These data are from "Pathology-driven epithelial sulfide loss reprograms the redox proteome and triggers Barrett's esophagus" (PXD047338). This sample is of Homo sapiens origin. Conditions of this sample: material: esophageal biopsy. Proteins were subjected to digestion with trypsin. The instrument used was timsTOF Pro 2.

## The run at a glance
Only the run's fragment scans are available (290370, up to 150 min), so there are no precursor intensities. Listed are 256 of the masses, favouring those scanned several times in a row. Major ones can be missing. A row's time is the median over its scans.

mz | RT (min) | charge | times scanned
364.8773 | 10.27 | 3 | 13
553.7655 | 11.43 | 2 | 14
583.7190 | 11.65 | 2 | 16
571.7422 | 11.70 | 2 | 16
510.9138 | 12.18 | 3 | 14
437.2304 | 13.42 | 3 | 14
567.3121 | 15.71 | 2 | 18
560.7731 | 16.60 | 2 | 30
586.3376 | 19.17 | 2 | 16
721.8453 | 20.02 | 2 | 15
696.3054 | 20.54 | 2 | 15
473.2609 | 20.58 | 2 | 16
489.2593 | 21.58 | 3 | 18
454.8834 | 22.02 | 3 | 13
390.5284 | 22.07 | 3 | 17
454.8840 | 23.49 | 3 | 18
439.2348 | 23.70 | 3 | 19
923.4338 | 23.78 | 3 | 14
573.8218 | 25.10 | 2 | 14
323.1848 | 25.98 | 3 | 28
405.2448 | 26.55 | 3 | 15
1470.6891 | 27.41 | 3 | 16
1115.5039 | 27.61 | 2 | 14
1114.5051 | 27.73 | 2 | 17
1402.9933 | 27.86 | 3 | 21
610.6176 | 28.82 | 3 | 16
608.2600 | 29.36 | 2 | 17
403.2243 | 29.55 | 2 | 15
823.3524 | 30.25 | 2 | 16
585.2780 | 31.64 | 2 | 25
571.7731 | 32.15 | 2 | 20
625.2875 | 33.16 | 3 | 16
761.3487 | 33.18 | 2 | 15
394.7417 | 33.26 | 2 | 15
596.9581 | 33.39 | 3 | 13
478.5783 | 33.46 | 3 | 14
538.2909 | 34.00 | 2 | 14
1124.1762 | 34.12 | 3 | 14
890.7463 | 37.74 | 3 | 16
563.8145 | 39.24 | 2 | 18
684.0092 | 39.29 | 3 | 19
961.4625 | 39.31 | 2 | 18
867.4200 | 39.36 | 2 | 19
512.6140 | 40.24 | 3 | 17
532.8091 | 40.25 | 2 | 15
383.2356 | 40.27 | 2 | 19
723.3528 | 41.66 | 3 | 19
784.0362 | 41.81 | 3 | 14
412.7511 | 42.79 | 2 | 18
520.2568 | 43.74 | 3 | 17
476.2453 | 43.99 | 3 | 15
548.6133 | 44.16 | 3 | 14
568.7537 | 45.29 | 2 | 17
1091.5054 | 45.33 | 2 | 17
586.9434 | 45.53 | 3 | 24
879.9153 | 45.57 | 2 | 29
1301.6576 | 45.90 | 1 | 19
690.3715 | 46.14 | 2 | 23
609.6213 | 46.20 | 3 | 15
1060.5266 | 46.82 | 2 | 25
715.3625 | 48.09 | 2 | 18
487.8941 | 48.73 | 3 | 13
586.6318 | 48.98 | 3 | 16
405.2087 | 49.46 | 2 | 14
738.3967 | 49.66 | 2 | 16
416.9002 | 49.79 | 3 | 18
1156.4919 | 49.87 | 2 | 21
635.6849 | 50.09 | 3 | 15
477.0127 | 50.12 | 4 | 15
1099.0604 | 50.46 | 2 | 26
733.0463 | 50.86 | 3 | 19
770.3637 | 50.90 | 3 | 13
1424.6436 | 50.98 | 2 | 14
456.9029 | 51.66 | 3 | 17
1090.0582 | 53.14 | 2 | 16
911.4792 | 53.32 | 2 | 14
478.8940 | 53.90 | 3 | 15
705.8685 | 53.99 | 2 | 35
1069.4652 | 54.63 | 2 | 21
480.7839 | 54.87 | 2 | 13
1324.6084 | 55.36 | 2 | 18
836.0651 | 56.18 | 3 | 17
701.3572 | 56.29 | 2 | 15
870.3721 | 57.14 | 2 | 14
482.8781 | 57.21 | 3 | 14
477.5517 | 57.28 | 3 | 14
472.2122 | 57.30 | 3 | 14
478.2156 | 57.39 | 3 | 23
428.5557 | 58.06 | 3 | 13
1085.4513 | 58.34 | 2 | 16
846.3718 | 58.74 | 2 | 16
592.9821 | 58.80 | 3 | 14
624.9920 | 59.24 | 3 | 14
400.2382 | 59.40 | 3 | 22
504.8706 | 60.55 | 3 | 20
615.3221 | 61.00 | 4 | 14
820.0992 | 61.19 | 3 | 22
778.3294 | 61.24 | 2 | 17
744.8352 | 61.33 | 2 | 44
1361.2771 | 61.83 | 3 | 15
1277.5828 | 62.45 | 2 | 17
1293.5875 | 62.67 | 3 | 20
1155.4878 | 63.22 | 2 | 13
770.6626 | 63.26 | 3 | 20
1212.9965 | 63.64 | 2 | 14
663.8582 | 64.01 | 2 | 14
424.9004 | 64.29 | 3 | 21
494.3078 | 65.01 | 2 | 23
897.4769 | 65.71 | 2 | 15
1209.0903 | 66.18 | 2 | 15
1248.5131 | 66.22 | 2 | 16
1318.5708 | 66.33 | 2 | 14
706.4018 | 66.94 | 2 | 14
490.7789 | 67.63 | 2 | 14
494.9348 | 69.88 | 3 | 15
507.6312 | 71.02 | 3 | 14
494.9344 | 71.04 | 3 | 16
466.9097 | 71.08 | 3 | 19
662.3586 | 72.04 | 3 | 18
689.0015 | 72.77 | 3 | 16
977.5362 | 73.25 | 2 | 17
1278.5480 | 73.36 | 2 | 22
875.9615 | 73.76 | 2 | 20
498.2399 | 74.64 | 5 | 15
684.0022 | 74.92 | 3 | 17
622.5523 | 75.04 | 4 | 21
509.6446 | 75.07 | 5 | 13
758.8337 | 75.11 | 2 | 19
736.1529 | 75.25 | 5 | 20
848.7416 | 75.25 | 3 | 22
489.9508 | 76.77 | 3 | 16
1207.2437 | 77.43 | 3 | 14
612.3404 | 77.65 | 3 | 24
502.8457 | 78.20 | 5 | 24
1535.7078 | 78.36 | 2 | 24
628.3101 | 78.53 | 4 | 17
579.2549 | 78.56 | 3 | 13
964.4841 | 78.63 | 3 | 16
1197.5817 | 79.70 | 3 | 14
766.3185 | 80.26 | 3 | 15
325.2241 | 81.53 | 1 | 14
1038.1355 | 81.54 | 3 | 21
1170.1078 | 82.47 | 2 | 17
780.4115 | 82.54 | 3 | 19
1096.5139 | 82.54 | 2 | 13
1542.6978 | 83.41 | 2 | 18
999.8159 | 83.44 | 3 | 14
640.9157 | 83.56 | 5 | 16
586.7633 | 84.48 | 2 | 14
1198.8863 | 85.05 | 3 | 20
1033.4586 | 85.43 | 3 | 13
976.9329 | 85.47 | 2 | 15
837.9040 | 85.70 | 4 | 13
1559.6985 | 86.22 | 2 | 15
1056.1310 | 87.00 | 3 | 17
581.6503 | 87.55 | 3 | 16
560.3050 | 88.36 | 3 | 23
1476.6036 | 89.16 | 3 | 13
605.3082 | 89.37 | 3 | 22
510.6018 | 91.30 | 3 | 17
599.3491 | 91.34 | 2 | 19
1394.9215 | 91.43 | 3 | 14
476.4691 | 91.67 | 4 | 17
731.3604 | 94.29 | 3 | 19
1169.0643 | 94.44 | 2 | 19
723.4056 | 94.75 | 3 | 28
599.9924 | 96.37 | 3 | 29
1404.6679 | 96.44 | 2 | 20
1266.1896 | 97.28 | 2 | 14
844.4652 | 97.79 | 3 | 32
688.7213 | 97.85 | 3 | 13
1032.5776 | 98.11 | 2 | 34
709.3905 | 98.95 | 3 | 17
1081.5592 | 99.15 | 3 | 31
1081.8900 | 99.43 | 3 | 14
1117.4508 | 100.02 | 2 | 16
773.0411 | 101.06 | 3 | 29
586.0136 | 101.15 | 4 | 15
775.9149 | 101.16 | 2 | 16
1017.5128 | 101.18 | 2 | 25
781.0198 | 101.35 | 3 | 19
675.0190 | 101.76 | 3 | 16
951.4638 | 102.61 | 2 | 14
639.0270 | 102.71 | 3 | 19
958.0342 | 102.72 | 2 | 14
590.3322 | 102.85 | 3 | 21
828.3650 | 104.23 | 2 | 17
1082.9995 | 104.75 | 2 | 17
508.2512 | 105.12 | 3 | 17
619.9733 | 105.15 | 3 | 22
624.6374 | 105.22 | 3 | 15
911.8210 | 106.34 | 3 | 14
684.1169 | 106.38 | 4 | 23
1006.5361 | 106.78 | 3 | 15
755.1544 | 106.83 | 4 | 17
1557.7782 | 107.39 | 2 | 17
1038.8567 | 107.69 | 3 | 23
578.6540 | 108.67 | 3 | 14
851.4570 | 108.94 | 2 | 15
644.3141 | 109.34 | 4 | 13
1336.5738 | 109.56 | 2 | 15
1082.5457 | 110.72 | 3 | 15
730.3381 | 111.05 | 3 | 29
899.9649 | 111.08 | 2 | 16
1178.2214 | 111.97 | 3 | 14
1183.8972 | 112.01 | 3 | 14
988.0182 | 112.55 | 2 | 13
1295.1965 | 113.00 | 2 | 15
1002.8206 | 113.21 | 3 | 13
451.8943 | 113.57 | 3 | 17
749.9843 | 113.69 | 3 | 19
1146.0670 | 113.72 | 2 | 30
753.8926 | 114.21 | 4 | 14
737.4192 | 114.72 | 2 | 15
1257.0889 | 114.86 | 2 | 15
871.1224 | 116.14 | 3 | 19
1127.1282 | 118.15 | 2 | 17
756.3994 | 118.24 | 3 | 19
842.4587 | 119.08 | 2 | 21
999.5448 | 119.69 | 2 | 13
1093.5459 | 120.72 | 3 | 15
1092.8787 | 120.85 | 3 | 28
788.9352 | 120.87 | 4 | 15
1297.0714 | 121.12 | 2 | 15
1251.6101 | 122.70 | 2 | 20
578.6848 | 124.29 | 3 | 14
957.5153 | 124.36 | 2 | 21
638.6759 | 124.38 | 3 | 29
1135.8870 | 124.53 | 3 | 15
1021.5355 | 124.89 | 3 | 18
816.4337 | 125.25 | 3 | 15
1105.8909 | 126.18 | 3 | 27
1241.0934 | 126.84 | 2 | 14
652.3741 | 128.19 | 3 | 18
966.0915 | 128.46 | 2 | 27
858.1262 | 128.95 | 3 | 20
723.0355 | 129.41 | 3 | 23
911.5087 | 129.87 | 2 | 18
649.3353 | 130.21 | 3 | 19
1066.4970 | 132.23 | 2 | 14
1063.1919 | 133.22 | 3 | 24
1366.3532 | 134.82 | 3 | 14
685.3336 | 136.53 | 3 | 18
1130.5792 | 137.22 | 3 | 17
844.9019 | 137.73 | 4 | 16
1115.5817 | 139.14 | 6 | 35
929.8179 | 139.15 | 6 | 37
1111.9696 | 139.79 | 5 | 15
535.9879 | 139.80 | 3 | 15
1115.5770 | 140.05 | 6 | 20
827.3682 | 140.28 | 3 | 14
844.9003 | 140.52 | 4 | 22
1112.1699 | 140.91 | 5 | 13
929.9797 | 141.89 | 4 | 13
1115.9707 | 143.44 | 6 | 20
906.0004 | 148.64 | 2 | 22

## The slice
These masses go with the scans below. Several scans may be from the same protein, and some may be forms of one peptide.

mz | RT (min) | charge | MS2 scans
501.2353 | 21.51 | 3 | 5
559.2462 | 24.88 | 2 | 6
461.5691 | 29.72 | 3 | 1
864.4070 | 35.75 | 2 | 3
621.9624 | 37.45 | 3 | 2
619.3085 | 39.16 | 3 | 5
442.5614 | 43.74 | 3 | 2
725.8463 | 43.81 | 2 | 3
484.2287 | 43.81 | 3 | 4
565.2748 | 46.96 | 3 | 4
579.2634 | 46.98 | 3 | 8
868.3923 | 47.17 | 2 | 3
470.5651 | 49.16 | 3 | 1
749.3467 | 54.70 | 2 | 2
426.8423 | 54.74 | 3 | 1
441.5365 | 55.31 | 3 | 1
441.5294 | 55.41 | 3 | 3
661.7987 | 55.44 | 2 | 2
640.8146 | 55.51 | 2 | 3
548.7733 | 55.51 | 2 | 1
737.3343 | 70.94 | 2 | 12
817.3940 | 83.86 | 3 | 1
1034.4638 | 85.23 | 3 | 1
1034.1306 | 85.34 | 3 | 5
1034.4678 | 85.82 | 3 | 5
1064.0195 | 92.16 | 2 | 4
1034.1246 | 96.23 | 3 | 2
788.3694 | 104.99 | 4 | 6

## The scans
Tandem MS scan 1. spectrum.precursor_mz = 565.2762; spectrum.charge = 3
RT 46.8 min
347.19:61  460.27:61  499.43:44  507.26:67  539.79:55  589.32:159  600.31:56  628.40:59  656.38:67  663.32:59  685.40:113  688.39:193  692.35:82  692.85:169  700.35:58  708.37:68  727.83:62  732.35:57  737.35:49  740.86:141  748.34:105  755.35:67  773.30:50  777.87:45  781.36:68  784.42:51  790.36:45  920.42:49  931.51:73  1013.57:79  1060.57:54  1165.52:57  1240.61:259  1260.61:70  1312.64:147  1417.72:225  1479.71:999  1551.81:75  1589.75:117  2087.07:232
Peak labels: 347.19 (y(3)+ +EAK); 460.27 (y(4)+ +L); 589.32 (y(5)+ +E); 688.39 (y(6)+ +V); 1240.61 (y(10)+); 1479.71 (y(13)-H2O+); 740.86 (y(13)-NH3++)
Rank 1: D[-18.0106]VDAAYM[+15.9949]NKVELEAK
Confidence in the match: 0.20
Next best: DVD[-18.0106]AAYM[+15.9949]NKVELEAK (confidence 0.20)
Protein: Keratin, type II cytoskeletal 5 (KRT5, P13647) (or a close relative), a common contaminant, if the peptide is right

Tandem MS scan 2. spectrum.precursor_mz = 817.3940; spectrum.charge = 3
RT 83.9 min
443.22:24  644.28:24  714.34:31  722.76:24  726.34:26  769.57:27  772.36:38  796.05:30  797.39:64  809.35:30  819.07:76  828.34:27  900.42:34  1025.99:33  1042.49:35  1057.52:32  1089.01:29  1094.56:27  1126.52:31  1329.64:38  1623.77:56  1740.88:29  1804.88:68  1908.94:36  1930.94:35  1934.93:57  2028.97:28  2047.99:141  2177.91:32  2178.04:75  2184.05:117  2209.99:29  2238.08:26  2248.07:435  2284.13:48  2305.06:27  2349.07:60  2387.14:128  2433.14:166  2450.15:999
Peak labels: 828.34 (y(7)+); 1804.88 (y(15)+); 2047.99 (y(17)+ +NE); 1089.01 (y(18)++ +E); 726.34 (y(18)+++); 2248.07 (y(19)+ +A); 2349.07 (y(20)+ +T); 1740.88 (y(15)-CH4SO+); 2184.05 (y(19)-CH4SO+); 796.05 (prec-CH4SO+++); 2450.15 (prec+)
Rank 1: TTAENEFVM[+15.9949]LKKDVDAAYM[+15.9949]NK
Confidence in the match: 0.90
Next best: none
Protein: Keratin, type II cytoskeletal 5 (KRT5, P13647) (or a close relative), a common contaminant

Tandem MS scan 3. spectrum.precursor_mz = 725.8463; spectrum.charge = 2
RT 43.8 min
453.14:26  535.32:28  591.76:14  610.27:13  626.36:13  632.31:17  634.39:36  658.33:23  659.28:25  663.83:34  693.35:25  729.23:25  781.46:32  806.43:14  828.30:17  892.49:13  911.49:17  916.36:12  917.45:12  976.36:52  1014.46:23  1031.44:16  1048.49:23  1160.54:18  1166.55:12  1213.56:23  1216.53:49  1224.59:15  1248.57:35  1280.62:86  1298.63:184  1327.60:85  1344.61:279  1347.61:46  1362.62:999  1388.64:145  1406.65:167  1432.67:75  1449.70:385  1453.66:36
Peak labels: 535.32 (y(4)+); 634.39 (y(5)+ +V); 781.46 (y(6)+ +F); 1048.49 (y(8)+ +NE[+23.9581]); 1248.57 (y(10)+ +AE); 916.36 (b(8)+); 1160.54 (y(9)-NH3+)
Rank 1: TTAENEFVM[+15.9949]LKK + an aluminium ion in place of three protons (+23.958 Da) (site open)
Confidence in the match: 0.40
Next best: none
Protein: Keratin, type II cytoskeletal 5 (KRT5, P13647) (or a close relative), a common contaminant, if the peptide is right

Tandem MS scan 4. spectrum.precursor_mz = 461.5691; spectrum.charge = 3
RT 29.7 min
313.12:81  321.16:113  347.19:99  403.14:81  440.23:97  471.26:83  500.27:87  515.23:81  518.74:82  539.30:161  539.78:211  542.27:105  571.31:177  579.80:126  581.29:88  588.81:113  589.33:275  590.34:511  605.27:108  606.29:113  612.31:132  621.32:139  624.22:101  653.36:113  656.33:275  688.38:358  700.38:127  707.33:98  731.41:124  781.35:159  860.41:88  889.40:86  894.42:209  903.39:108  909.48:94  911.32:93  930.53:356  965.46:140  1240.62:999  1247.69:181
Peak labels: 347.19 (y(3)+ +EAK); 589.33 (y(5)+ +EL); 688.38 (y(6)+ +V); 930.53 (y(8)+ +NK); 1240.62 (y(10)+ +YM[+15.9949]); 656.33 (y(11)++ +A); 571.31 (y(5)-H2O+); 612.31 (y(10)-NH3++); 471.26 (internal NKVE)
Rank 1: AAYM[+15.9949]NKVELEAK
Confidence in the match: 0.99
Next best: none
Protein: Keratin, type II cytoskeletal 5 (KRT5, P13647) (or a close relative), a common contaminant

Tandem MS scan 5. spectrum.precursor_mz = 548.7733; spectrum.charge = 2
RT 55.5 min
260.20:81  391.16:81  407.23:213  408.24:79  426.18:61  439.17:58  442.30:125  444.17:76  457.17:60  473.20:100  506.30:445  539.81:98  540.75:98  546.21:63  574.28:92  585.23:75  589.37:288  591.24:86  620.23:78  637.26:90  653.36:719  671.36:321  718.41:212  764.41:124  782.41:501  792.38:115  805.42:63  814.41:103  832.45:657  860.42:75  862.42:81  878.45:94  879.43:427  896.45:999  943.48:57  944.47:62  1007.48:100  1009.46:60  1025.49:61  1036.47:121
Peak labels: 260.20 (y(2)+ +LK); 407.23 (y(3)+ +M[+15.9949]); 506.30 (y(4)+ +V); 653.36 (y(5)+ +F); 782.41 (y(6)+ +E); 896.45 (y(7)+ +N); 1025.49 (y(8)+ +E); 444.17 (b(4)+); 591.24 (b(5)+ +F); 442.30 (y(4)-CH4SO+); 589.37 (y(5)-CH4SO+); 718.41 (y(6)-CH4SO+); 764.41 (y(6)-H2O+); 832.45 (y(7)-CH4SO+); 878.45 (y(7)-H2O+); 879.43 (y(7)-NH3+); 1007.48 (y(8)-H2O+); 391.16 (internal NEF)
Rank 1: AENEFVM[+15.9949]LK
Confidence in the match: 0.99
Next best: none
Protein: Keratin, type II cytoskeletal 5 (KRT5, P13647) (or a close relative), a common contaminant

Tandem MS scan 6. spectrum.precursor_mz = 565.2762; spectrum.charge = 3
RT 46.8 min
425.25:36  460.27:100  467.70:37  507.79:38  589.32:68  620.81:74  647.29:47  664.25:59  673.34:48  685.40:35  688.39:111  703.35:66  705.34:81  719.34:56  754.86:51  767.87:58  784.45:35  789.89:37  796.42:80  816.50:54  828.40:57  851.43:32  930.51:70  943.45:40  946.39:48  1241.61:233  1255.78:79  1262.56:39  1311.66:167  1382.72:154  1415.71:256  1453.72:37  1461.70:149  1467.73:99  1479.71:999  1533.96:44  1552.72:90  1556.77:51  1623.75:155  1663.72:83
Against scan 4, this peptide measures about 311.12 Da heavier. The peaks in common include scan 4's y(5)+, y(6)+ and y(8)+.
Peak labels: 460.27 (y(4)+); 589.32 (y(5)+ +E); 688.39 (y(6)+ +V); 930.51 (y(8)+ +NK); 620.81 (y(10)++ +YM[+15.9949]); 1311.66 (y(11)+ +A); 1382.72 (y(12)+ +A); 1479.71 (y(13)+ +D[-18.0106]); 789.89 (y(14)++ +V); 1415.71 (y(13)-CH4SO+); 1461.70 (y(13)-H2O+)
Rank 1: DVD[-18.0106]AAYM[+15.9949]NKVELEAK
Confidence in the match: 0.75
Next best: D[-18.0106]VDAAYM[+15.9949]NKVELEAK (confidence 0.10)
Protein: Keratin, type II cytoskeletal 5 (KRT5, P13647) (or a close relative), a common contaminant

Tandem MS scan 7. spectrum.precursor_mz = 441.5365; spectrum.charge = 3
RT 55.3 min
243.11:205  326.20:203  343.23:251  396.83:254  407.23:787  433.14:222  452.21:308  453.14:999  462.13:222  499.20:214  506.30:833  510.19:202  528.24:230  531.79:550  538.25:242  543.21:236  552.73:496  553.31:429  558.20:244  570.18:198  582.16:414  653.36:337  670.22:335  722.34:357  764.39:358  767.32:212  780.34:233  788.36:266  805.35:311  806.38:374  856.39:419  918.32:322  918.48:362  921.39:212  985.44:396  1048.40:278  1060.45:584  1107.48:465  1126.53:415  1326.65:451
Peak labels: 407.23 (y(3)+ +M[+15.9949]LK); 506.30 (y(4)+ +V); 653.36 (y(5)+ +F); 806.38 (y(6)+ +E[+23.9581]); 670.22 (b(6)+); 343.23 (y(3)-CH4SO+); 788.36 (y(6)-H2O+)
Rank 1: TTAENEFVM[+15.9949]LK with an aluminium ion in place of three protons (+23.958 Da) (unlocalised)
Confidence in the match: 0.40
Next best: none
Protein: Keratin, type II cytoskeletal 5 (KRT5, P13647) (or a close relative), a common contaminant, if the peptide is right

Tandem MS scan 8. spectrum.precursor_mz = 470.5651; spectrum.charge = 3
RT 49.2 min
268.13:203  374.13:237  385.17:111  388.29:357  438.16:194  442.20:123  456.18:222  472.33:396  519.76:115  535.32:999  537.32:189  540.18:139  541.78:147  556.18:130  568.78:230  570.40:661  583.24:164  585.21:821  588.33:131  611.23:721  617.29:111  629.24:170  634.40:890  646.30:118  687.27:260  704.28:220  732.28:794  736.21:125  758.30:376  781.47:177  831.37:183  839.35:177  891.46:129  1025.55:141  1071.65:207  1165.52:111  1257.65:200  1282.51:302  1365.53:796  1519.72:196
Peak labels: 388.29 (y(3)+ +LKK); 535.32 (y(4)+ +M[+15.9949]); 634.40 (y(5)+ +V); 781.47 (y(6)+ +F); 568.78 (y(9)++ +EN[-17.0265]E); 629.24 (b(6)+); 570.40 (y(5)-CH4SO+); 646.30 (y(11)-NH3++); 385.17 (b(4)-H2O+); 611.23 (b(6)-H2O+); 758.30 (b(7)-H2O+)
Rank 1: TTAEN[-17.0265]EFVM[+15.9949]LKK
Confidence in the match: 0.40
Next best: none
Protein: Keratin, type II cytoskeletal 5 (KRT5, P13647) (or a close relative), a common contaminant, if the peptide is right

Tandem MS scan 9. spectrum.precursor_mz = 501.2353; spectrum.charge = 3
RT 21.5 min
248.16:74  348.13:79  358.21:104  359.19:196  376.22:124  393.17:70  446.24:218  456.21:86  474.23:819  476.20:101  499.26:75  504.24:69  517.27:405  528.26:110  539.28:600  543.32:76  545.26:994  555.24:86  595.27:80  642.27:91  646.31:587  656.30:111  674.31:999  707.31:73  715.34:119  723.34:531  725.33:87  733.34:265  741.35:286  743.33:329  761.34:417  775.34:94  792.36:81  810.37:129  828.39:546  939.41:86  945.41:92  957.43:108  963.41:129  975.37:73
Peak labels: 248.16 (y(2)+ +TK); 376.22 (y(3)+ +Q); 539.28 (y(4)+ +Y); 741.35 (y(5)+ +W[+15.9949]); 828.39 (y(6)+ +S); 957.43 (y(7)+ +E); 474.23 (b(4)+); 545.26 (b(5)+ +A); 674.31 (b(6)+ +E); 761.34 (b(7)+ +S); 963.41 (b(8)+ +W[+15.9949]); 358.21 (y(3)-H2O+); 359.19 (y(3)-NH3+); 723.34 (y(5)-H2O+); 810.37 (y(6)-H2O+); 939.41 (y(7)-H2O+); 456.21 (b(4)-H2O+); 656.30 (b(6)-H2O+); 743.33 (b(7)-H2O+); 945.41 (b(8)-H2O+); 446.24 (a(4)+); 517.27 (a(5)+); 646.31 (a(6)+); 733.34 (a(7)+); 393.17 (internal YQT)
Rank 1: SRTEAESW[+15.9949]YQTK
Confidence in the match: 0.90
Next best: none
Protein: Keratin, type II cytoskeletal 5 (KRT5, P13647) (or a close relative), a common contaminant

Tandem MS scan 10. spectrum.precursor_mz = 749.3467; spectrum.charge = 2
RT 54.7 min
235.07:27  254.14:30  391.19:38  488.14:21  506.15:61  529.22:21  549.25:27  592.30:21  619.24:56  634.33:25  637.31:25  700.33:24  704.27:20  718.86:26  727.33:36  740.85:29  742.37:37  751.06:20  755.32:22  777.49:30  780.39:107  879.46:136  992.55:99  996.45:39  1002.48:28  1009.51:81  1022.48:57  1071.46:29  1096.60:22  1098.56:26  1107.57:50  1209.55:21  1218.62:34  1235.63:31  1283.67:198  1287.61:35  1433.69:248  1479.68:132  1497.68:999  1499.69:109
Peak labels: 780.39 (y(6)+); 879.46 (y(7)+ +V); 992.55 (y(8)+ +L); 1107.57 (y(9)+ +D); 1235.63 (y(10)+ +Q); 506.15 (b(4)+); 619.24 (b(5)+ +L); 488.14 (b(4)-H2O+); 235.07 (a(2)+); 740.85 (prec-NH3++); 1497.68 (prec+)
Rank 1: N[+0.9840]M[+15.9949]QDLVEDFKNK
Confidence in the match: 0.90
Next best: none
Protein: Keratin, type II cytoskeletal 5 (KRT5, P13647) (or a close relative), a common contaminant

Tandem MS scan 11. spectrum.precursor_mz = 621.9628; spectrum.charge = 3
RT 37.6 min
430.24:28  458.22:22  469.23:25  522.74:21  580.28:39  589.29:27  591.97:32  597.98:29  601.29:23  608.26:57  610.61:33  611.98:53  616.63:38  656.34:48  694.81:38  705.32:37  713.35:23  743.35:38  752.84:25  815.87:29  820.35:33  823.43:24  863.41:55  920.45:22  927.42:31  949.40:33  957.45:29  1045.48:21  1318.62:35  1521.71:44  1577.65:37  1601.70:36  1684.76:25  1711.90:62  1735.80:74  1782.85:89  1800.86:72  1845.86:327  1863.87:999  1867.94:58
Peak labels: none
Rank 1: no peptide assigned

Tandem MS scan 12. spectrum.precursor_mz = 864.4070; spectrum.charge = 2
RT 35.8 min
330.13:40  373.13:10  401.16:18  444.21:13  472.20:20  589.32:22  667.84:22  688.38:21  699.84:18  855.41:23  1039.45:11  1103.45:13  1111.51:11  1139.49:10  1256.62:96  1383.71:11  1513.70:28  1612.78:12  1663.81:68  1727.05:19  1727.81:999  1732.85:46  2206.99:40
Peak labels: 589.32 (y(5)+); 688.38 (y(6)+ +V); 1256.62 (y(10)+); 699.84 (y(12)++ +AA); 1513.70 (y(13)+ +D); 1612.78 (y(14)+ +V); 330.13 (b(3)+ +DVD); 401.16 (b(4)+ +A); 472.20 (b(5)+ +A); 1139.49 (b(10)+); 855.41 (prec-H2O++)
Rank 1: DVDAAYM[+31.9898]NKVELEAK
Confidence in the match: 0.85
Next best: none
Protein: Keratin, type II cytoskeletal 5 (KRT5, P13647) (or a close relative), a common contaminant

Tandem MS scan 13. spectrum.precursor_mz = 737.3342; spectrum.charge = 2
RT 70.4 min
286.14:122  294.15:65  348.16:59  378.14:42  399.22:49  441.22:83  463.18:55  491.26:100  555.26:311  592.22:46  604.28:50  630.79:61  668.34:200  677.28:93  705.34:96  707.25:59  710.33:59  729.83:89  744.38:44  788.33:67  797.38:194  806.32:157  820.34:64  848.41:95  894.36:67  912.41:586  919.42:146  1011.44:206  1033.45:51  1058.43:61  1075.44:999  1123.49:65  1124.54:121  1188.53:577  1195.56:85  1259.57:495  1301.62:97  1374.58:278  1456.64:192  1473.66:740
Peak labels: 294.15 (y(2)+ +M[+15.9949]K); 441.22 (y(3)+ +F); 555.26 (y(4)+ +N); 668.34 (y(5)+ +I); 797.38 (y(6)+ +E); 912.41 (y(7)+ +D); 1075.44 (y(8)+ +M[+31.9898]); 1188.53 (y(9)+ +L); 1259.57 (y(10)+ +A); 1374.58 (y(11)+ +D); 286.14 (b(3)+ +VDA); 399.22 (b(4)+ +L); 677.28 (b(6)+ +M[+31.9898]D); 806.32 (b(7)+ +E); 919.42 (b(8)+ +I); 1033.45 (b(9)+ +N); 491.26 (y(4)-CH4SO+); 848.41 (y(7)-CH4SO+); 1011.44 (y(8)-CH4SO+); 1058.43 (y(8)-NH3+); 1195.56 (y(10)-CH4SO+); 705.34 (prec-CH4SO++); 1473.66 (prec+); 348.16 (internal ALM[+31.9898]); 463.18 (internal DALM[+31.9898])
Rank 1: VDALM[+31.9898]DEINFM[+15.9949]K
Confidence in the match: 0.90
Next best: none
Protein: Keratin, type II cytoskeletal 5 (KRT5, P13647) (or a close relative), a common contaminant

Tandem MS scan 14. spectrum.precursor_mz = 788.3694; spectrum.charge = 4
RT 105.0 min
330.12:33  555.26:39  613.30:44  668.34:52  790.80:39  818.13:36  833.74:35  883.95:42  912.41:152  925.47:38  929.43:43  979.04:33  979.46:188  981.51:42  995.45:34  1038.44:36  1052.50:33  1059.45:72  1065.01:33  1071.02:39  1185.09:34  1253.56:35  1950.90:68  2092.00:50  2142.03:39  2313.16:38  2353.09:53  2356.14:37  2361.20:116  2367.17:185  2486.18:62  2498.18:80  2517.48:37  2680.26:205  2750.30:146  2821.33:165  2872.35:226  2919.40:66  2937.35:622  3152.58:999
Peak labels: none
Rank 1: not identified

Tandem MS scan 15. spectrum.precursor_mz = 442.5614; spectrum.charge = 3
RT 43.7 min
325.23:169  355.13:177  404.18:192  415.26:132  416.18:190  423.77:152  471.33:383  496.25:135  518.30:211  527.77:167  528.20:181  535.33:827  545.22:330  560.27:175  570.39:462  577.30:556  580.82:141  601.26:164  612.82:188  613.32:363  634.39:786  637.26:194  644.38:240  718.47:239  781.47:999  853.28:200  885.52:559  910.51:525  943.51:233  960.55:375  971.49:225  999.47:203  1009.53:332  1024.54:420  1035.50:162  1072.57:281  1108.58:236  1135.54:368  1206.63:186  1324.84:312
Peak labels: 535.33 (y(4)+); 634.39 (y(5)+ +V); 781.47 (y(6)+ +F); 910.51 (y(7)+ +E); 1024.54 (y(8)+ +N); 577.30 (y(9)++ +E); 612.82 (y(10)++ +A); 416.18 (b(4)+); 545.22 (b(5)+ +E); 471.33 (y(4)-CH4SO+); 518.30 (y(4)-NH3+); 570.39 (y(5)-CH4SO+); 960.55 (y(8)-CH4SO+); 1206.63 (y(10)-H2O+); 580.82 (y(10)-CH4SO++)
Rank 1: TAENEFVM[+15.9949]LKK
Confidence in the match: 0.99
Next best: none
Protein: Keratin, type II cytoskeletal 5 (KRT5, P13647) (or a close relative), a common contaminant

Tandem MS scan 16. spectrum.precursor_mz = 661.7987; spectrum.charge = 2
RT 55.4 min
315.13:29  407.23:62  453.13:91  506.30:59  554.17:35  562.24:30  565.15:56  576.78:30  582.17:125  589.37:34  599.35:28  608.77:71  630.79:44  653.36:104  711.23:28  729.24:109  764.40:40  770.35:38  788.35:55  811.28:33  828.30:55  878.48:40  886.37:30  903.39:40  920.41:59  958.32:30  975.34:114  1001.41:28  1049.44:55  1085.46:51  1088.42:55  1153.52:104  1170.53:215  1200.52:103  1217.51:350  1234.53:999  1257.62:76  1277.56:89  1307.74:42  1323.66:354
Peak labels: 407.23 (y(3)+ +M[+15.9949]LK); 506.30 (y(4)+ +V); 653.36 (y(5)+ +F); 920.41 (y(7)+ +NE[+23.9581]); 1049.44 (y(8)+ +E); 589.37 (y(5)-CH4SO+); 788.35 (y(6)-H2O+); 903.39 (y(7)-NH3+)
Rank 1: TTAENEFVM[+15.9949]LK with an aluminium ion in place of three protons (+23.958 Da); the site is not settled
Confidence in the match: 0.40
Next best: none
Protein: Keratin, type II cytoskeletal 5 (KRT5, P13647) (or a close relative), a common contaminant, if the peptide is right

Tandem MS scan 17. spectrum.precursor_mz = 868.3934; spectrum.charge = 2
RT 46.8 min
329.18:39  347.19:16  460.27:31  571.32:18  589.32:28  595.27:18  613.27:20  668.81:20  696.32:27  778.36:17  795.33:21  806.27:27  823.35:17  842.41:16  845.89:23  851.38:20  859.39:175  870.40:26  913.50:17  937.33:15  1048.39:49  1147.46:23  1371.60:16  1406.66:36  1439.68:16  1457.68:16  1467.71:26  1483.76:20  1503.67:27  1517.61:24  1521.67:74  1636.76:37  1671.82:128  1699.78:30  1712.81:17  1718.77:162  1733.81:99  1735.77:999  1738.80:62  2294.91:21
Peak labels: none
Rank 1: not identified

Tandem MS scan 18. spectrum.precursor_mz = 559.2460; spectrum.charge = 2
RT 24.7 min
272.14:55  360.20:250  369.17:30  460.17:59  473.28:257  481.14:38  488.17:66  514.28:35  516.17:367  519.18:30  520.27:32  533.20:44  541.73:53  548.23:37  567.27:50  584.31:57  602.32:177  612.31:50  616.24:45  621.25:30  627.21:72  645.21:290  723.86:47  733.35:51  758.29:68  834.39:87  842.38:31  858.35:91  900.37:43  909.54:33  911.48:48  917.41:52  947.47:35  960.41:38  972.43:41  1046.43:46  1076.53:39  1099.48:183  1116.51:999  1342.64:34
Peak labels: 360.20 (y(3)+ +ANR); 473.28 (y(4)+ +I); 602.32 (y(5)+ +E); 1046.43 (y(8)+ +QYE[+23.9581]); 516.17 (b(4)+); 645.21 (b(5)+ +E); 758.29 (b(6)+ +I); 272.14 (y(2)-NH3+); 584.31 (y(5)-H2O+); 369.17 (y(6)-H2O++); 900.37 (y(7)-H2O+); 627.21 (b(5)-H2O+); 488.17 (a(4)+)
Rank 1: AQYEEIANR and an aluminium ion in place of three protons (+23.958 Da), position not fixed by the fragments
Confidence in the match: 0.90
Next best: none
Protein: Keratin, type II cytoskeletal 5 (KRT5, P13647) (or a close relative), a common contaminant

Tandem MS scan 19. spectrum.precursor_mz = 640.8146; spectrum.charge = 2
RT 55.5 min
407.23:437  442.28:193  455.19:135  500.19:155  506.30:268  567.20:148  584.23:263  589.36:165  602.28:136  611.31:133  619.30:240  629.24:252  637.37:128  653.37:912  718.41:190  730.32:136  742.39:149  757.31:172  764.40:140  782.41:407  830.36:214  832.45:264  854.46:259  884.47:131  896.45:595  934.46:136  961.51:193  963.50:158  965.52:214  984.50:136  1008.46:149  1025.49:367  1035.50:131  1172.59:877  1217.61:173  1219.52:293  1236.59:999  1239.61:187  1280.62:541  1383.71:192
Peak labels: 407.23 (y(3)+ +M[+15.9949]LK); 506.30 (y(4)+ +V); 653.37 (y(5)+ +F); 782.41 (y(6)+ +E); 896.45 (y(7)+ +N); 1025.49 (y(8)+ +E); 718.41 (y(6)-CH4SO+); 764.40 (y(6)-H2O+); 832.45 (y(7)-CH4SO+); 1008.46 (y(8)-NH3+); 757.31 (b(7)-H2O+); 1280.62 (prec+)
Rank 1: TT[-18.0106]AENEFVM[+15.9949]LK
Confidence in the match: 0.45
Next best: T[-18.0106]TAENEFVM[+15.9949]LK (confidence 0.45)
Protein: Keratin, type II cytoskeletal 5 (KRT5, P13647) (or a close relative), a common contaminant

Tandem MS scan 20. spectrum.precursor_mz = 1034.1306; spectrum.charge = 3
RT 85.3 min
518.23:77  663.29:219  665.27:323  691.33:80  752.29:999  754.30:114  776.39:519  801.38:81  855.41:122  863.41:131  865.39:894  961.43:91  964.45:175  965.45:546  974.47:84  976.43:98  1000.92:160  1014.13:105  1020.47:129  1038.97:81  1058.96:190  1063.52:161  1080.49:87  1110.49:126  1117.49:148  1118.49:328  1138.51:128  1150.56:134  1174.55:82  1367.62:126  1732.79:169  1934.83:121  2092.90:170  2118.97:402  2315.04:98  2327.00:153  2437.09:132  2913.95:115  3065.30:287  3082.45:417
Peak labels: 518.23 (y(4)+); 665.27 (y(5)+ +M[+15.9949]); 752.29 (y(6)+ +S); 865.39 (y(7)+ +L); 964.45 (y(8)+ +V); 1063.52 (y(9)+ +V); 1150.56 (y(10)+ +S); 1080.49 (y(19)++); 1118.49 (b(20)++)
Rank 1: MFFDAELSQMQT[-18.0106]HVSDTSVVLSM[+15.9949]DNNR
Confidence in the match: 0.10
Next best: MFFDAELSQMQTHVSDT[-18.0106]SVVLSM[+15.9949]DNNR (confidence 0.10); MFFDAELSQMQTHVSD[-18.0106]TSVVLSM[+15.9949]DNNR (confidence 0.05); MFFDAELSQMQTHVS[-18.0106]DTSVVLSM[+15.9949]DNNR (confidence 0.05)
Protein: Keratin, type II cytoskeletal 5 (KRT5, P13647) (or a close relative), a common contaminant, if the peptide is right

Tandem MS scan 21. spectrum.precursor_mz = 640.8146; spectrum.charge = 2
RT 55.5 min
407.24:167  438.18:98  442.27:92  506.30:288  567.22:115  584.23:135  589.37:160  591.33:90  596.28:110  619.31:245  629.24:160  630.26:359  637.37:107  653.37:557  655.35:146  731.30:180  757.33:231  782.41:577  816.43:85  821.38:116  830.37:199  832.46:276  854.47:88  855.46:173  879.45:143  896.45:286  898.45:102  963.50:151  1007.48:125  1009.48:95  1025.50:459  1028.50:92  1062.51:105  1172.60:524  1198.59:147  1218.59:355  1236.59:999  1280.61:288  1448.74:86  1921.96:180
Peak labels: 407.24 (y(3)+ +M[+15.9949]LK); 506.30 (y(4)+ +V); 653.37 (y(5)+ +F); 782.41 (y(6)+ +E); 896.45 (y(7)+ +N); 1025.50 (y(8)+ +E); 589.37 (y(5)-CH4SO+); 1007.48 (y(8)-H2O+); 1280.61 (prec+)
Rank 1: T[-18.0106]TAENEFVM[+15.9949]LK
Confidence in the match: 0.45
Next best: TT[-18.0106]AENEFVM[+15.9949]LK (confidence 0.45)
Protein: Keratin, type II cytoskeletal 5 (KRT5, P13647) (or a close relative), a common contaminant

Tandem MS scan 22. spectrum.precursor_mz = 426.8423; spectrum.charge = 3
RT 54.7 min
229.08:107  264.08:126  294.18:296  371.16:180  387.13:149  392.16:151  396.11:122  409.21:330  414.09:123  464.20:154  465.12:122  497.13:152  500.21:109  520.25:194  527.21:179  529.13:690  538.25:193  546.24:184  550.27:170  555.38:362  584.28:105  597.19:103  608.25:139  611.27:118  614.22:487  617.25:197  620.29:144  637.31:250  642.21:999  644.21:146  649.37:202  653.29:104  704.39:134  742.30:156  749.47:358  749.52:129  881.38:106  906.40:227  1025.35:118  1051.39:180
Peak labels: 294.18 (y(2)+ +FK); 409.21 (y(3)+ +D); 538.25 (y(4)+ +E); 637.31 (y(5)+ +V); 529.13 (b(4)+); 642.21 (b(5)+ +L); 520.25 (y(4)-H2O+); 620.29 (y(5)-NH3+); 500.21 (y(8)-H2O++); 614.22 (a(5)+)
Rank 1: NM[+15.9949]QDLVEDFK and an aluminium ion in place of three protons (+23.958 Da), position not fixed by the fragments
Confidence in the match: 0.90
Next best: none
Protein: Keratin, type II cytoskeletal 5 (KRT5, P13647) (or a close relative), a common contaminant

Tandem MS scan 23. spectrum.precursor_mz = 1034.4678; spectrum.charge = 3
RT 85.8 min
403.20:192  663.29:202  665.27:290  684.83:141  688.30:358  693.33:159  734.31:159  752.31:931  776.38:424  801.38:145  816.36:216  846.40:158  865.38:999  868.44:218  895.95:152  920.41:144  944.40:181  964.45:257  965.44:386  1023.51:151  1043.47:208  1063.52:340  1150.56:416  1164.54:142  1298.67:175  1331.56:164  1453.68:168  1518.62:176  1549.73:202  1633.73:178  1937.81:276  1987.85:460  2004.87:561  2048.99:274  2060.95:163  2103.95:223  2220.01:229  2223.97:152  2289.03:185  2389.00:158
Peak labels: 403.20 (y(3)+ +NNR); 665.27 (y(5)+ +M[+15.9949]D); 752.31 (y(6)+ +S); 865.38 (y(7)+ +L); 964.45 (y(8)+ +V); 1063.52 (y(9)+ +V); 1150.56 (y(10)+ +S); 1453.68 (y(13)+ +SDT); 688.30 (y(6)-CH4SO+)
Rank 1: MFFDAELSQMQ[-17.0265]THVSDTSVVLSM[+15.9949]DNNR
Confidence in the match: 0.15
Next best: MFFDAELSQ[-17.0265]MQTHVSDTSVVLSM[+15.9949]DNNR (confidence 0.15)
Protein: Keratin, type II cytoskeletal 5 (KRT5, P13647) (or a close relative), a common contaminant, if the peptide is right

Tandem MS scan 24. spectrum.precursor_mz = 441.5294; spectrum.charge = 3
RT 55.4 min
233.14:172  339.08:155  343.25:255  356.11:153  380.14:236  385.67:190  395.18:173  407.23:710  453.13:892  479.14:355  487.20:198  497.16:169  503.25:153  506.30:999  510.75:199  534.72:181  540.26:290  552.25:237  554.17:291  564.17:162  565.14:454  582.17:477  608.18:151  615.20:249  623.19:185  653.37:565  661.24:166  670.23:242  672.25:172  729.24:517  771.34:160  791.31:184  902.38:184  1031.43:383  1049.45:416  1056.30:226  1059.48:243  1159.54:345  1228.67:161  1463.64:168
Peak labels: 407.23 (y(3)+ +M[+15.9949]LK); 506.30 (y(4)+ +V); 653.37 (y(5)+ +F); 1049.45 (y(8)+ +ENE[+23.9581]); 670.23 (b(6)+); 395.18 (y(6)-NH3++); 1031.43 (y(8)-H2O+)
Rank 1: TTAENEFVM[+15.9949]LK, carrying an aluminium ion in place of three protons (+23.958 Da) at an undetermined site
Confidence in the match: 0.40
Next best: none
Protein: Keratin, type II cytoskeletal 5 (KRT5, P13647) (or a close relative), a common contaminant, if the peptide is right

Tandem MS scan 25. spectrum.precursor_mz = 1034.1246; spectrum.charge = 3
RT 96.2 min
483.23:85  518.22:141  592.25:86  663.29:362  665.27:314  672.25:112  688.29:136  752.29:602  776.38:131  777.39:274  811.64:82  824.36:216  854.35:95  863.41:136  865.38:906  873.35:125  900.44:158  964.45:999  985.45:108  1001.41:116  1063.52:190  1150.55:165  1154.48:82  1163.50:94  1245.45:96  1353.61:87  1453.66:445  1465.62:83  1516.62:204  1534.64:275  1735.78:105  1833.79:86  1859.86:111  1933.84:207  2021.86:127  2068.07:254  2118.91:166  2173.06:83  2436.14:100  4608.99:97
Peak labels: 518.22 (y(4)+); 665.27 (y(5)+ +M[+15.9949]); 752.29 (y(6)+ +S); 865.38 (y(7)+ +L); 964.45 (y(8)+ +V); 1063.52 (y(9)+ +V); 1150.55 (y(10)+ +S); 1453.66 (y(13)+ +SDT); 824.36 (b(14)++); 2118.91 (b(19)-H2O+)
Rank 1: MFFDAELSQMQT[-18.0106]HVSDTSVVLSM[+15.9949]DNNR
Confidence in the match: 0.10
Next best: MFFD[-18.0106]AELSQMQTHVSDTSVVLSM[+15.9949]DNNR (confidence 0.10); MFFDAELS[-18.0106]QMQTHVSDTSVVLSM[+15.9949]DNNR (confidence 0.10); MFFDAE[-18.0106]LSQMQTHVSDTSVVLSM[+15.9949]DNNR (confidence 0.05)
Protein: Keratin, type II cytoskeletal 5 (KRT5, P13647) (or a close relative), a common contaminant, if the peptide is right

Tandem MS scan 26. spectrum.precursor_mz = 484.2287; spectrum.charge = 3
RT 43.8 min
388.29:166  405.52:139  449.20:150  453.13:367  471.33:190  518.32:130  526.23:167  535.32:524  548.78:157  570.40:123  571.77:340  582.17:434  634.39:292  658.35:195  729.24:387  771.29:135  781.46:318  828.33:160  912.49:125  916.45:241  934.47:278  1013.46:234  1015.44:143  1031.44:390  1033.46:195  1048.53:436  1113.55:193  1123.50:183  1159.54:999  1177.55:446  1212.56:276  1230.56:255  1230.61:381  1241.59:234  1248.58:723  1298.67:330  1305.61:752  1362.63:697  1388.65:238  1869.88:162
Compared with scan 15, this peptide measures about 125.00 Da heavier. Recurring here: that scan's y(4)+, y(5)+ and y(6)+.
Peak labels: 388.29 (y(3)+ +LKK); 535.32 (y(4)+ +M[+15.9949]); 634.39 (y(5)+ +V); 781.46 (y(6)+ +F); 1177.55 (y(9)+ +E[+23.9581]NE); 1248.58 (y(10)+ +A); 471.33 (y(4)-CH4SO+); 570.40 (y(5)-CH4SO+); 1113.55 (y(9)-CH4SO+); 1159.54 (y(9)-H2O+)
Rank 1: TTAENEFVM[+15.9949]LKK plus an aluminium ion in place of three protons (+23.958 Da), site not determined
Confidence in the match: 0.90
Next best: none
Protein: Keratin, type II cytoskeletal 5 (KRT5, P13647) (or a close relative), a common contaminant

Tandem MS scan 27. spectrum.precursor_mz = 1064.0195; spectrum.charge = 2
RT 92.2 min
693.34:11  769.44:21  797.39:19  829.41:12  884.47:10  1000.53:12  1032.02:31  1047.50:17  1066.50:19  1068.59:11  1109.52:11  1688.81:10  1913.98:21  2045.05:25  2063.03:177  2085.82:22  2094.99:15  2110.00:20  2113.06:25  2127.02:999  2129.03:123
Peak labels: 797.39 (y(6)+); 769.44 (b(7)+); 884.47 (b(8)+ +D); 1068.59 (b(10)+ +AL); 1032.02 (prec-CH4SO++); 2127.02 (prec+)
Rank 1: VELEAKVDALM[+15.9949]DEINFM[+15.9949]K
Confidence in the match: 0.60
Next best: none
Protein: Keratin, type II cytoskeletal 5 (KRT5, P13647) (or a close relative), a common contaminant, if the peptide is right

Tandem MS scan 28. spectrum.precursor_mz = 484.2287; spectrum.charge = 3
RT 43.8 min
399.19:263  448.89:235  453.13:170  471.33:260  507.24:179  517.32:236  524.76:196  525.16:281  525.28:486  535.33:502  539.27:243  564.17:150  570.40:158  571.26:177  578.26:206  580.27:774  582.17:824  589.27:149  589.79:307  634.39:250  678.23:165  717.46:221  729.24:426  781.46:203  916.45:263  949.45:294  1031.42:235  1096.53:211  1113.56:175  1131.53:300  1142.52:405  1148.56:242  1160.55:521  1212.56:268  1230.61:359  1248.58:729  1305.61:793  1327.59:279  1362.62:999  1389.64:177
Same precursor as scan 26 and at about the same time. A modification may sit on another residue here, which would move the fragments between the two sites. The peaks in common include that scan's y(4)+, y(5)+, y(6)+ and y(10)+.
Peak labels: 535.33 (y(4)+); 634.39 (y(5)+ +V); 781.46 (y(6)+ +F); 524.76 (y(8)++ +NE[+23.9581]); 589.27 (y(9)++ +E); 1248.58 (y(10)+ +A); 471.33 (y(4)-CH4SO+); 717.46 (y(6)-CH4SO+); 916.45 (y(7)-H2O+); 580.27 (y(9)-H2O++)
Rank 1: TTAENEFVM[+15.9949]LKK with an aluminium ion in place of three protons (+23.958 Da); the site is not settled
Confidence in the match: 0.90
Next best: none
Protein: Keratin, type II cytoskeletal 5 (KRT5, P13647) (or a close relative), a common contaminant

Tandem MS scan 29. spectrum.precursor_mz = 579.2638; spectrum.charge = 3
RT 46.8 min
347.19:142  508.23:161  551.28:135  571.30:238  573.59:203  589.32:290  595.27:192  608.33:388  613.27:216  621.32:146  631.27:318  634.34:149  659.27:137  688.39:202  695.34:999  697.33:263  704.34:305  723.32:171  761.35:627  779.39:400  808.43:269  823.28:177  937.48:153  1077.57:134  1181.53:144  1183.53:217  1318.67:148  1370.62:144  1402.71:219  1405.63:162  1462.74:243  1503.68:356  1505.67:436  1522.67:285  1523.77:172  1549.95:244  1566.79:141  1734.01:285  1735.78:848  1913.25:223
Peak labels: 347.19 (y(3)+ +EAK); 589.32 (y(5)+ +EL); 688.39 (y(6)+ +V); 1077.57 (y(9)+ +M[+15.9949]NK); 761.35 (y(13)++); 571.30 (y(5)-H2O+); 1503.68 (y(13)-H2O+); 573.59 (prec-NH3+++); 1735.78 (prec+)
Rank 1: DVDAAYM[+15.9949]NKVELEAK with an aluminium ion in place of three protons (+23.958 Da) (unlocalised)
Confidence in the match: 0.40
Next best: none
Protein: Keratin, type II cytoskeletal 5 (KRT5, P13647) (or a close relative), a common contaminant, if the peptide is right

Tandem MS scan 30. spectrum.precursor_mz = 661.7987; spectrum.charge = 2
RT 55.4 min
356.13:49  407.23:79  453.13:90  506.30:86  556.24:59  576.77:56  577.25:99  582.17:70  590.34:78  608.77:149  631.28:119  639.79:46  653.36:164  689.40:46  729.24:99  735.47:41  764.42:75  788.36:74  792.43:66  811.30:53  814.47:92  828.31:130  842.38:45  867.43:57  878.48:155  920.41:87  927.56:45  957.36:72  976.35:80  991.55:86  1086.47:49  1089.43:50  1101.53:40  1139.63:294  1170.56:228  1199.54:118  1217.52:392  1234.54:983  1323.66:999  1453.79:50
Peak labels: 407.23 (y(3)+ +M[+15.9949]LK); 506.30 (y(4)+ +V); 653.36 (y(5)+ +F); 920.41 (y(7)+ +NE[+23.9581]); 788.36 (y(6)-H2O+)
Rank 1: TTAENEFVM[+15.9949]LK plus an aluminium ion in place of three protons (+23.958 Da), site not determined
Confidence in the match: 0.40
Next best: none
Protein: Keratin, type II cytoskeletal 5 (KRT5, P13647) (or a close relative), a common contaminant, if the peptide is right

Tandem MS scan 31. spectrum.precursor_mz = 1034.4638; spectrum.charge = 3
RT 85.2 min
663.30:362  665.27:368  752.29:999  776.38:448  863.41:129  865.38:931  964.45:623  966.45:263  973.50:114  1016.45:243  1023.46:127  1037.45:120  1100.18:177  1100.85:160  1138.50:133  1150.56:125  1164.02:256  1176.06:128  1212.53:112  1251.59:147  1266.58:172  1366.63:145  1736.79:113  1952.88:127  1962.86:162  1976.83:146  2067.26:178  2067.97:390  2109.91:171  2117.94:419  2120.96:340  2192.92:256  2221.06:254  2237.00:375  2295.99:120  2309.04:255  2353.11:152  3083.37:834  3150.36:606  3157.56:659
Peak labels: 665.27 (y(5)+); 752.29 (y(6)+ +S); 865.38 (y(7)+ +L); 964.45 (y(8)+ +V); 1150.56 (y(10)+ +SV); 1251.59 (y(11)+ +T); 1366.63 (y(12)+ +D); 2237.00 (b(20)+); 1016.45 (y(18)-H2O++)
Rank 1: MFFDAELSQ[-17.0265]MQTHVSDTSVVLSM[+15.9949]DNNR
Confidence in the match: 0.15
Next best: MFFDAELSQMQ[-17.0265]THVSDTSVVLSM[+15.9949]DNNR (confidence 0.15)
Protein: Keratin, type II cytoskeletal 5 (KRT5, P13647) (or a close relative), a common contaminant, if the peptide is right

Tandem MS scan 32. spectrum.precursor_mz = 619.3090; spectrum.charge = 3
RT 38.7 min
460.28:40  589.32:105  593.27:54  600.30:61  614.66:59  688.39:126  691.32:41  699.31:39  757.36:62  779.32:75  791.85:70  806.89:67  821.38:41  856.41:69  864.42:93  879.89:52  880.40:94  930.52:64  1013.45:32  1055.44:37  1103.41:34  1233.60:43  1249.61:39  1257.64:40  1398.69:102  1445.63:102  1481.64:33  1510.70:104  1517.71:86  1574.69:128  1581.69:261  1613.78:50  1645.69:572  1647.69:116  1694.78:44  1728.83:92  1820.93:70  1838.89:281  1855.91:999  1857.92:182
Relative to scan 12, this peptide measures about 128.11 Da heavier. Shared peaks include scan 12's y(5)+ and y(6)+. Shifted by that mass: scan 12's b(5)+ to 600.30 (b(6)+ here).
Peak labels: 460.28 (y(4)+); 589.32 (y(5)+ +E); 688.39 (y(6)+ +V); 930.52 (y(8)+ +NK); 1398.69 (y(12)+); 757.36 (y(13)++ +D); 806.89 (y(14)++ +V); 864.42 (y(15)++ +D); 600.30 (b(6)+); 1855.91 (prec+)
Rank 1: KDVDAAYM[+31.9898]NKVELEAK
Confidence in the match: 0.90
Next best: none
Protein: Keratin, type II cytoskeletal 5 (KRT5, P13647) (or a close relative), a common contaminant

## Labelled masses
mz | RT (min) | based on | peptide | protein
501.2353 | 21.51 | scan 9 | SRTEAESW[+15.9949]YQTK | KRT5 (or a close relative), a contaminant
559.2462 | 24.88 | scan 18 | AQYEEIANR and an aluminium ion in place of three protons (+23.958 Da), position not fixed by the fragments | KRT5 (or a close relative), a contaminant
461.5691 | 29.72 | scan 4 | AAYM[+15.9949]NKVELEAK | KRT5 (or a close relative), a contaminant
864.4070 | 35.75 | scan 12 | DVDAAYM[+31.9898]NKVELEAK | KRT5 (or a close relative), a contaminant
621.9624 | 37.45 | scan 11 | unknown | -
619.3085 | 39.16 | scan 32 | KDVDAAYM[+31.9898]NKVELEAK | KRT5 (or a close relative), a contaminant
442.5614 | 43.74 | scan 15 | TAENEFVM[+15.9949]LKK | KRT5 (or a close relative), a contaminant
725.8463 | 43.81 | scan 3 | TTAENEFVM[+15.9949]LKK plus an aluminium ion in place of three protons (+23.958 Da), site not determined (only a guess) | KRT5 (or a close relative), a contaminant, if the peptide is right
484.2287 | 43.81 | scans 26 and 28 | TTAENEFVM[+15.9949]LKK plus an aluminium ion in place of three protons (+23.958 Da), site not determined | KRT5 (or a close relative), a contaminant
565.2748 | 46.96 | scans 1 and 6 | DVD[-18.0106]AAYM[+15.9949]NKVELEAK (site uncertain) | KRT5 (or a close relative), a contaminant
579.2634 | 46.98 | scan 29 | DVDAAYM[+15.9949]NKVELEAK with an aluminium ion in place of three protons (+23.958 Da); the site is not settled (only a guess) | KRT5 (or a close relative), a contaminant, if the peptide is right
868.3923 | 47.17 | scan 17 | unknown | -
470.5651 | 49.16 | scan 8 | TTAEN[-17.0265]EFVM[+15.9949]LKK (only a guess) | KRT5 (or a close relative), a contaminant, if the peptide is right
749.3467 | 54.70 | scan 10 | N[+0.9840]M[+15.9949]QDLVEDFKNK | KRT5 (or a close relative), a contaminant
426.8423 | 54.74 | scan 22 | NM[+15.9949]QDLVEDFK + an aluminium ion in place of three protons (+23.958 Da) (site open) | KRT5 (or a close relative), a contaminant
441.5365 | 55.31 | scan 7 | TTAENEFVM[+15.9949]LK and an aluminium ion in place of three protons (+23.958 Da), position not fixed by the fragments (only a guess) | KRT5 (or a close relative), a contaminant, if the peptide is right
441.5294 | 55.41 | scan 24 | TTAENEFVM[+15.9949]LK with an aluminium ion in place of three protons (+23.958 Da) (unlocalised) (only a guess) | KRT5 (or a close relative), a contaminant, if the peptide is right
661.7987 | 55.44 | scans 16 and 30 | TTAENEFVM[+15.9949]LK, carrying an aluminium ion in place of three protons (+23.958 Da) at an undetermined site (only a guess) | KRT5 (or a close relative), a contaminant, if the peptide is right
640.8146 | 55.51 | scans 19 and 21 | TT[-18.0106]AENEFVM[+15.9949]LK (site uncertain) | KRT5 (or a close relative), a contaminant
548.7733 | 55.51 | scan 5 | AENEFVM[+15.9949]LK | KRT5 (or a close relative), a contaminant
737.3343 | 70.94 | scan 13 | VDALM[+31.9898]DEINFM[+15.9949]K | KRT5 (or a close relative), a contaminant
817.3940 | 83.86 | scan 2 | TTAENEFVM[+15.9949]LKKDVDAAYM[+15.9949]NK | KRT5 (or a close relative), a contaminant
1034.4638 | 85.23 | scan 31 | MFFDAELSQ[-17.0265]MQTHVSDTSVVLSM[+15.9949]DNNR (only a guess) | KRT5 (or a close relative), a contaminant, if the peptide is right
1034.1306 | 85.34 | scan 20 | MFFDAELSQMQT[-18.0106]HVSDTSVVLSM[+15.9949]DNNR (only a guess) | KRT5 (or a close relative), a contaminant, if the peptide is right
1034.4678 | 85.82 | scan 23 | MFFDAELSQMQ[-17.0265]THVSDTSVVLSM[+15.9949]DNNR (only a guess) | KRT5 (or a close relative), a contaminant, if the peptide is right
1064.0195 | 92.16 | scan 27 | VELEAKVDALM[+15.9949]DEINFM[+15.9949]K (uncertain) | KRT5 (or a close relative), a contaminant, if the peptide is right
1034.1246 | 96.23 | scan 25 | MFFDAELSQMQT[-18.0106]HVSDTSVVLSM[+15.9949]DNNR (only a guess) | KRT5 (or a close relative), a contaminant, if the peptide is right
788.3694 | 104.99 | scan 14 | unknown | -

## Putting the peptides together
- Scans 2, 4, 5, 6, 9, 10, 12, 13, 15, 18, 19, 21, 22, 26, 28 and 32: 13 peptides of Keratin, type II cytoskeletal 5 (KRT5, P13647), a common contaminant. These scans cover residues 246-257, 266-304 and 344-364 of its 590 residues. 3 of the peptides could also come from a close relative. Scans 1, 3, 7, 8, 16, 20, 23, 24, 25, 27, 29, 30 and 31 may belong here too.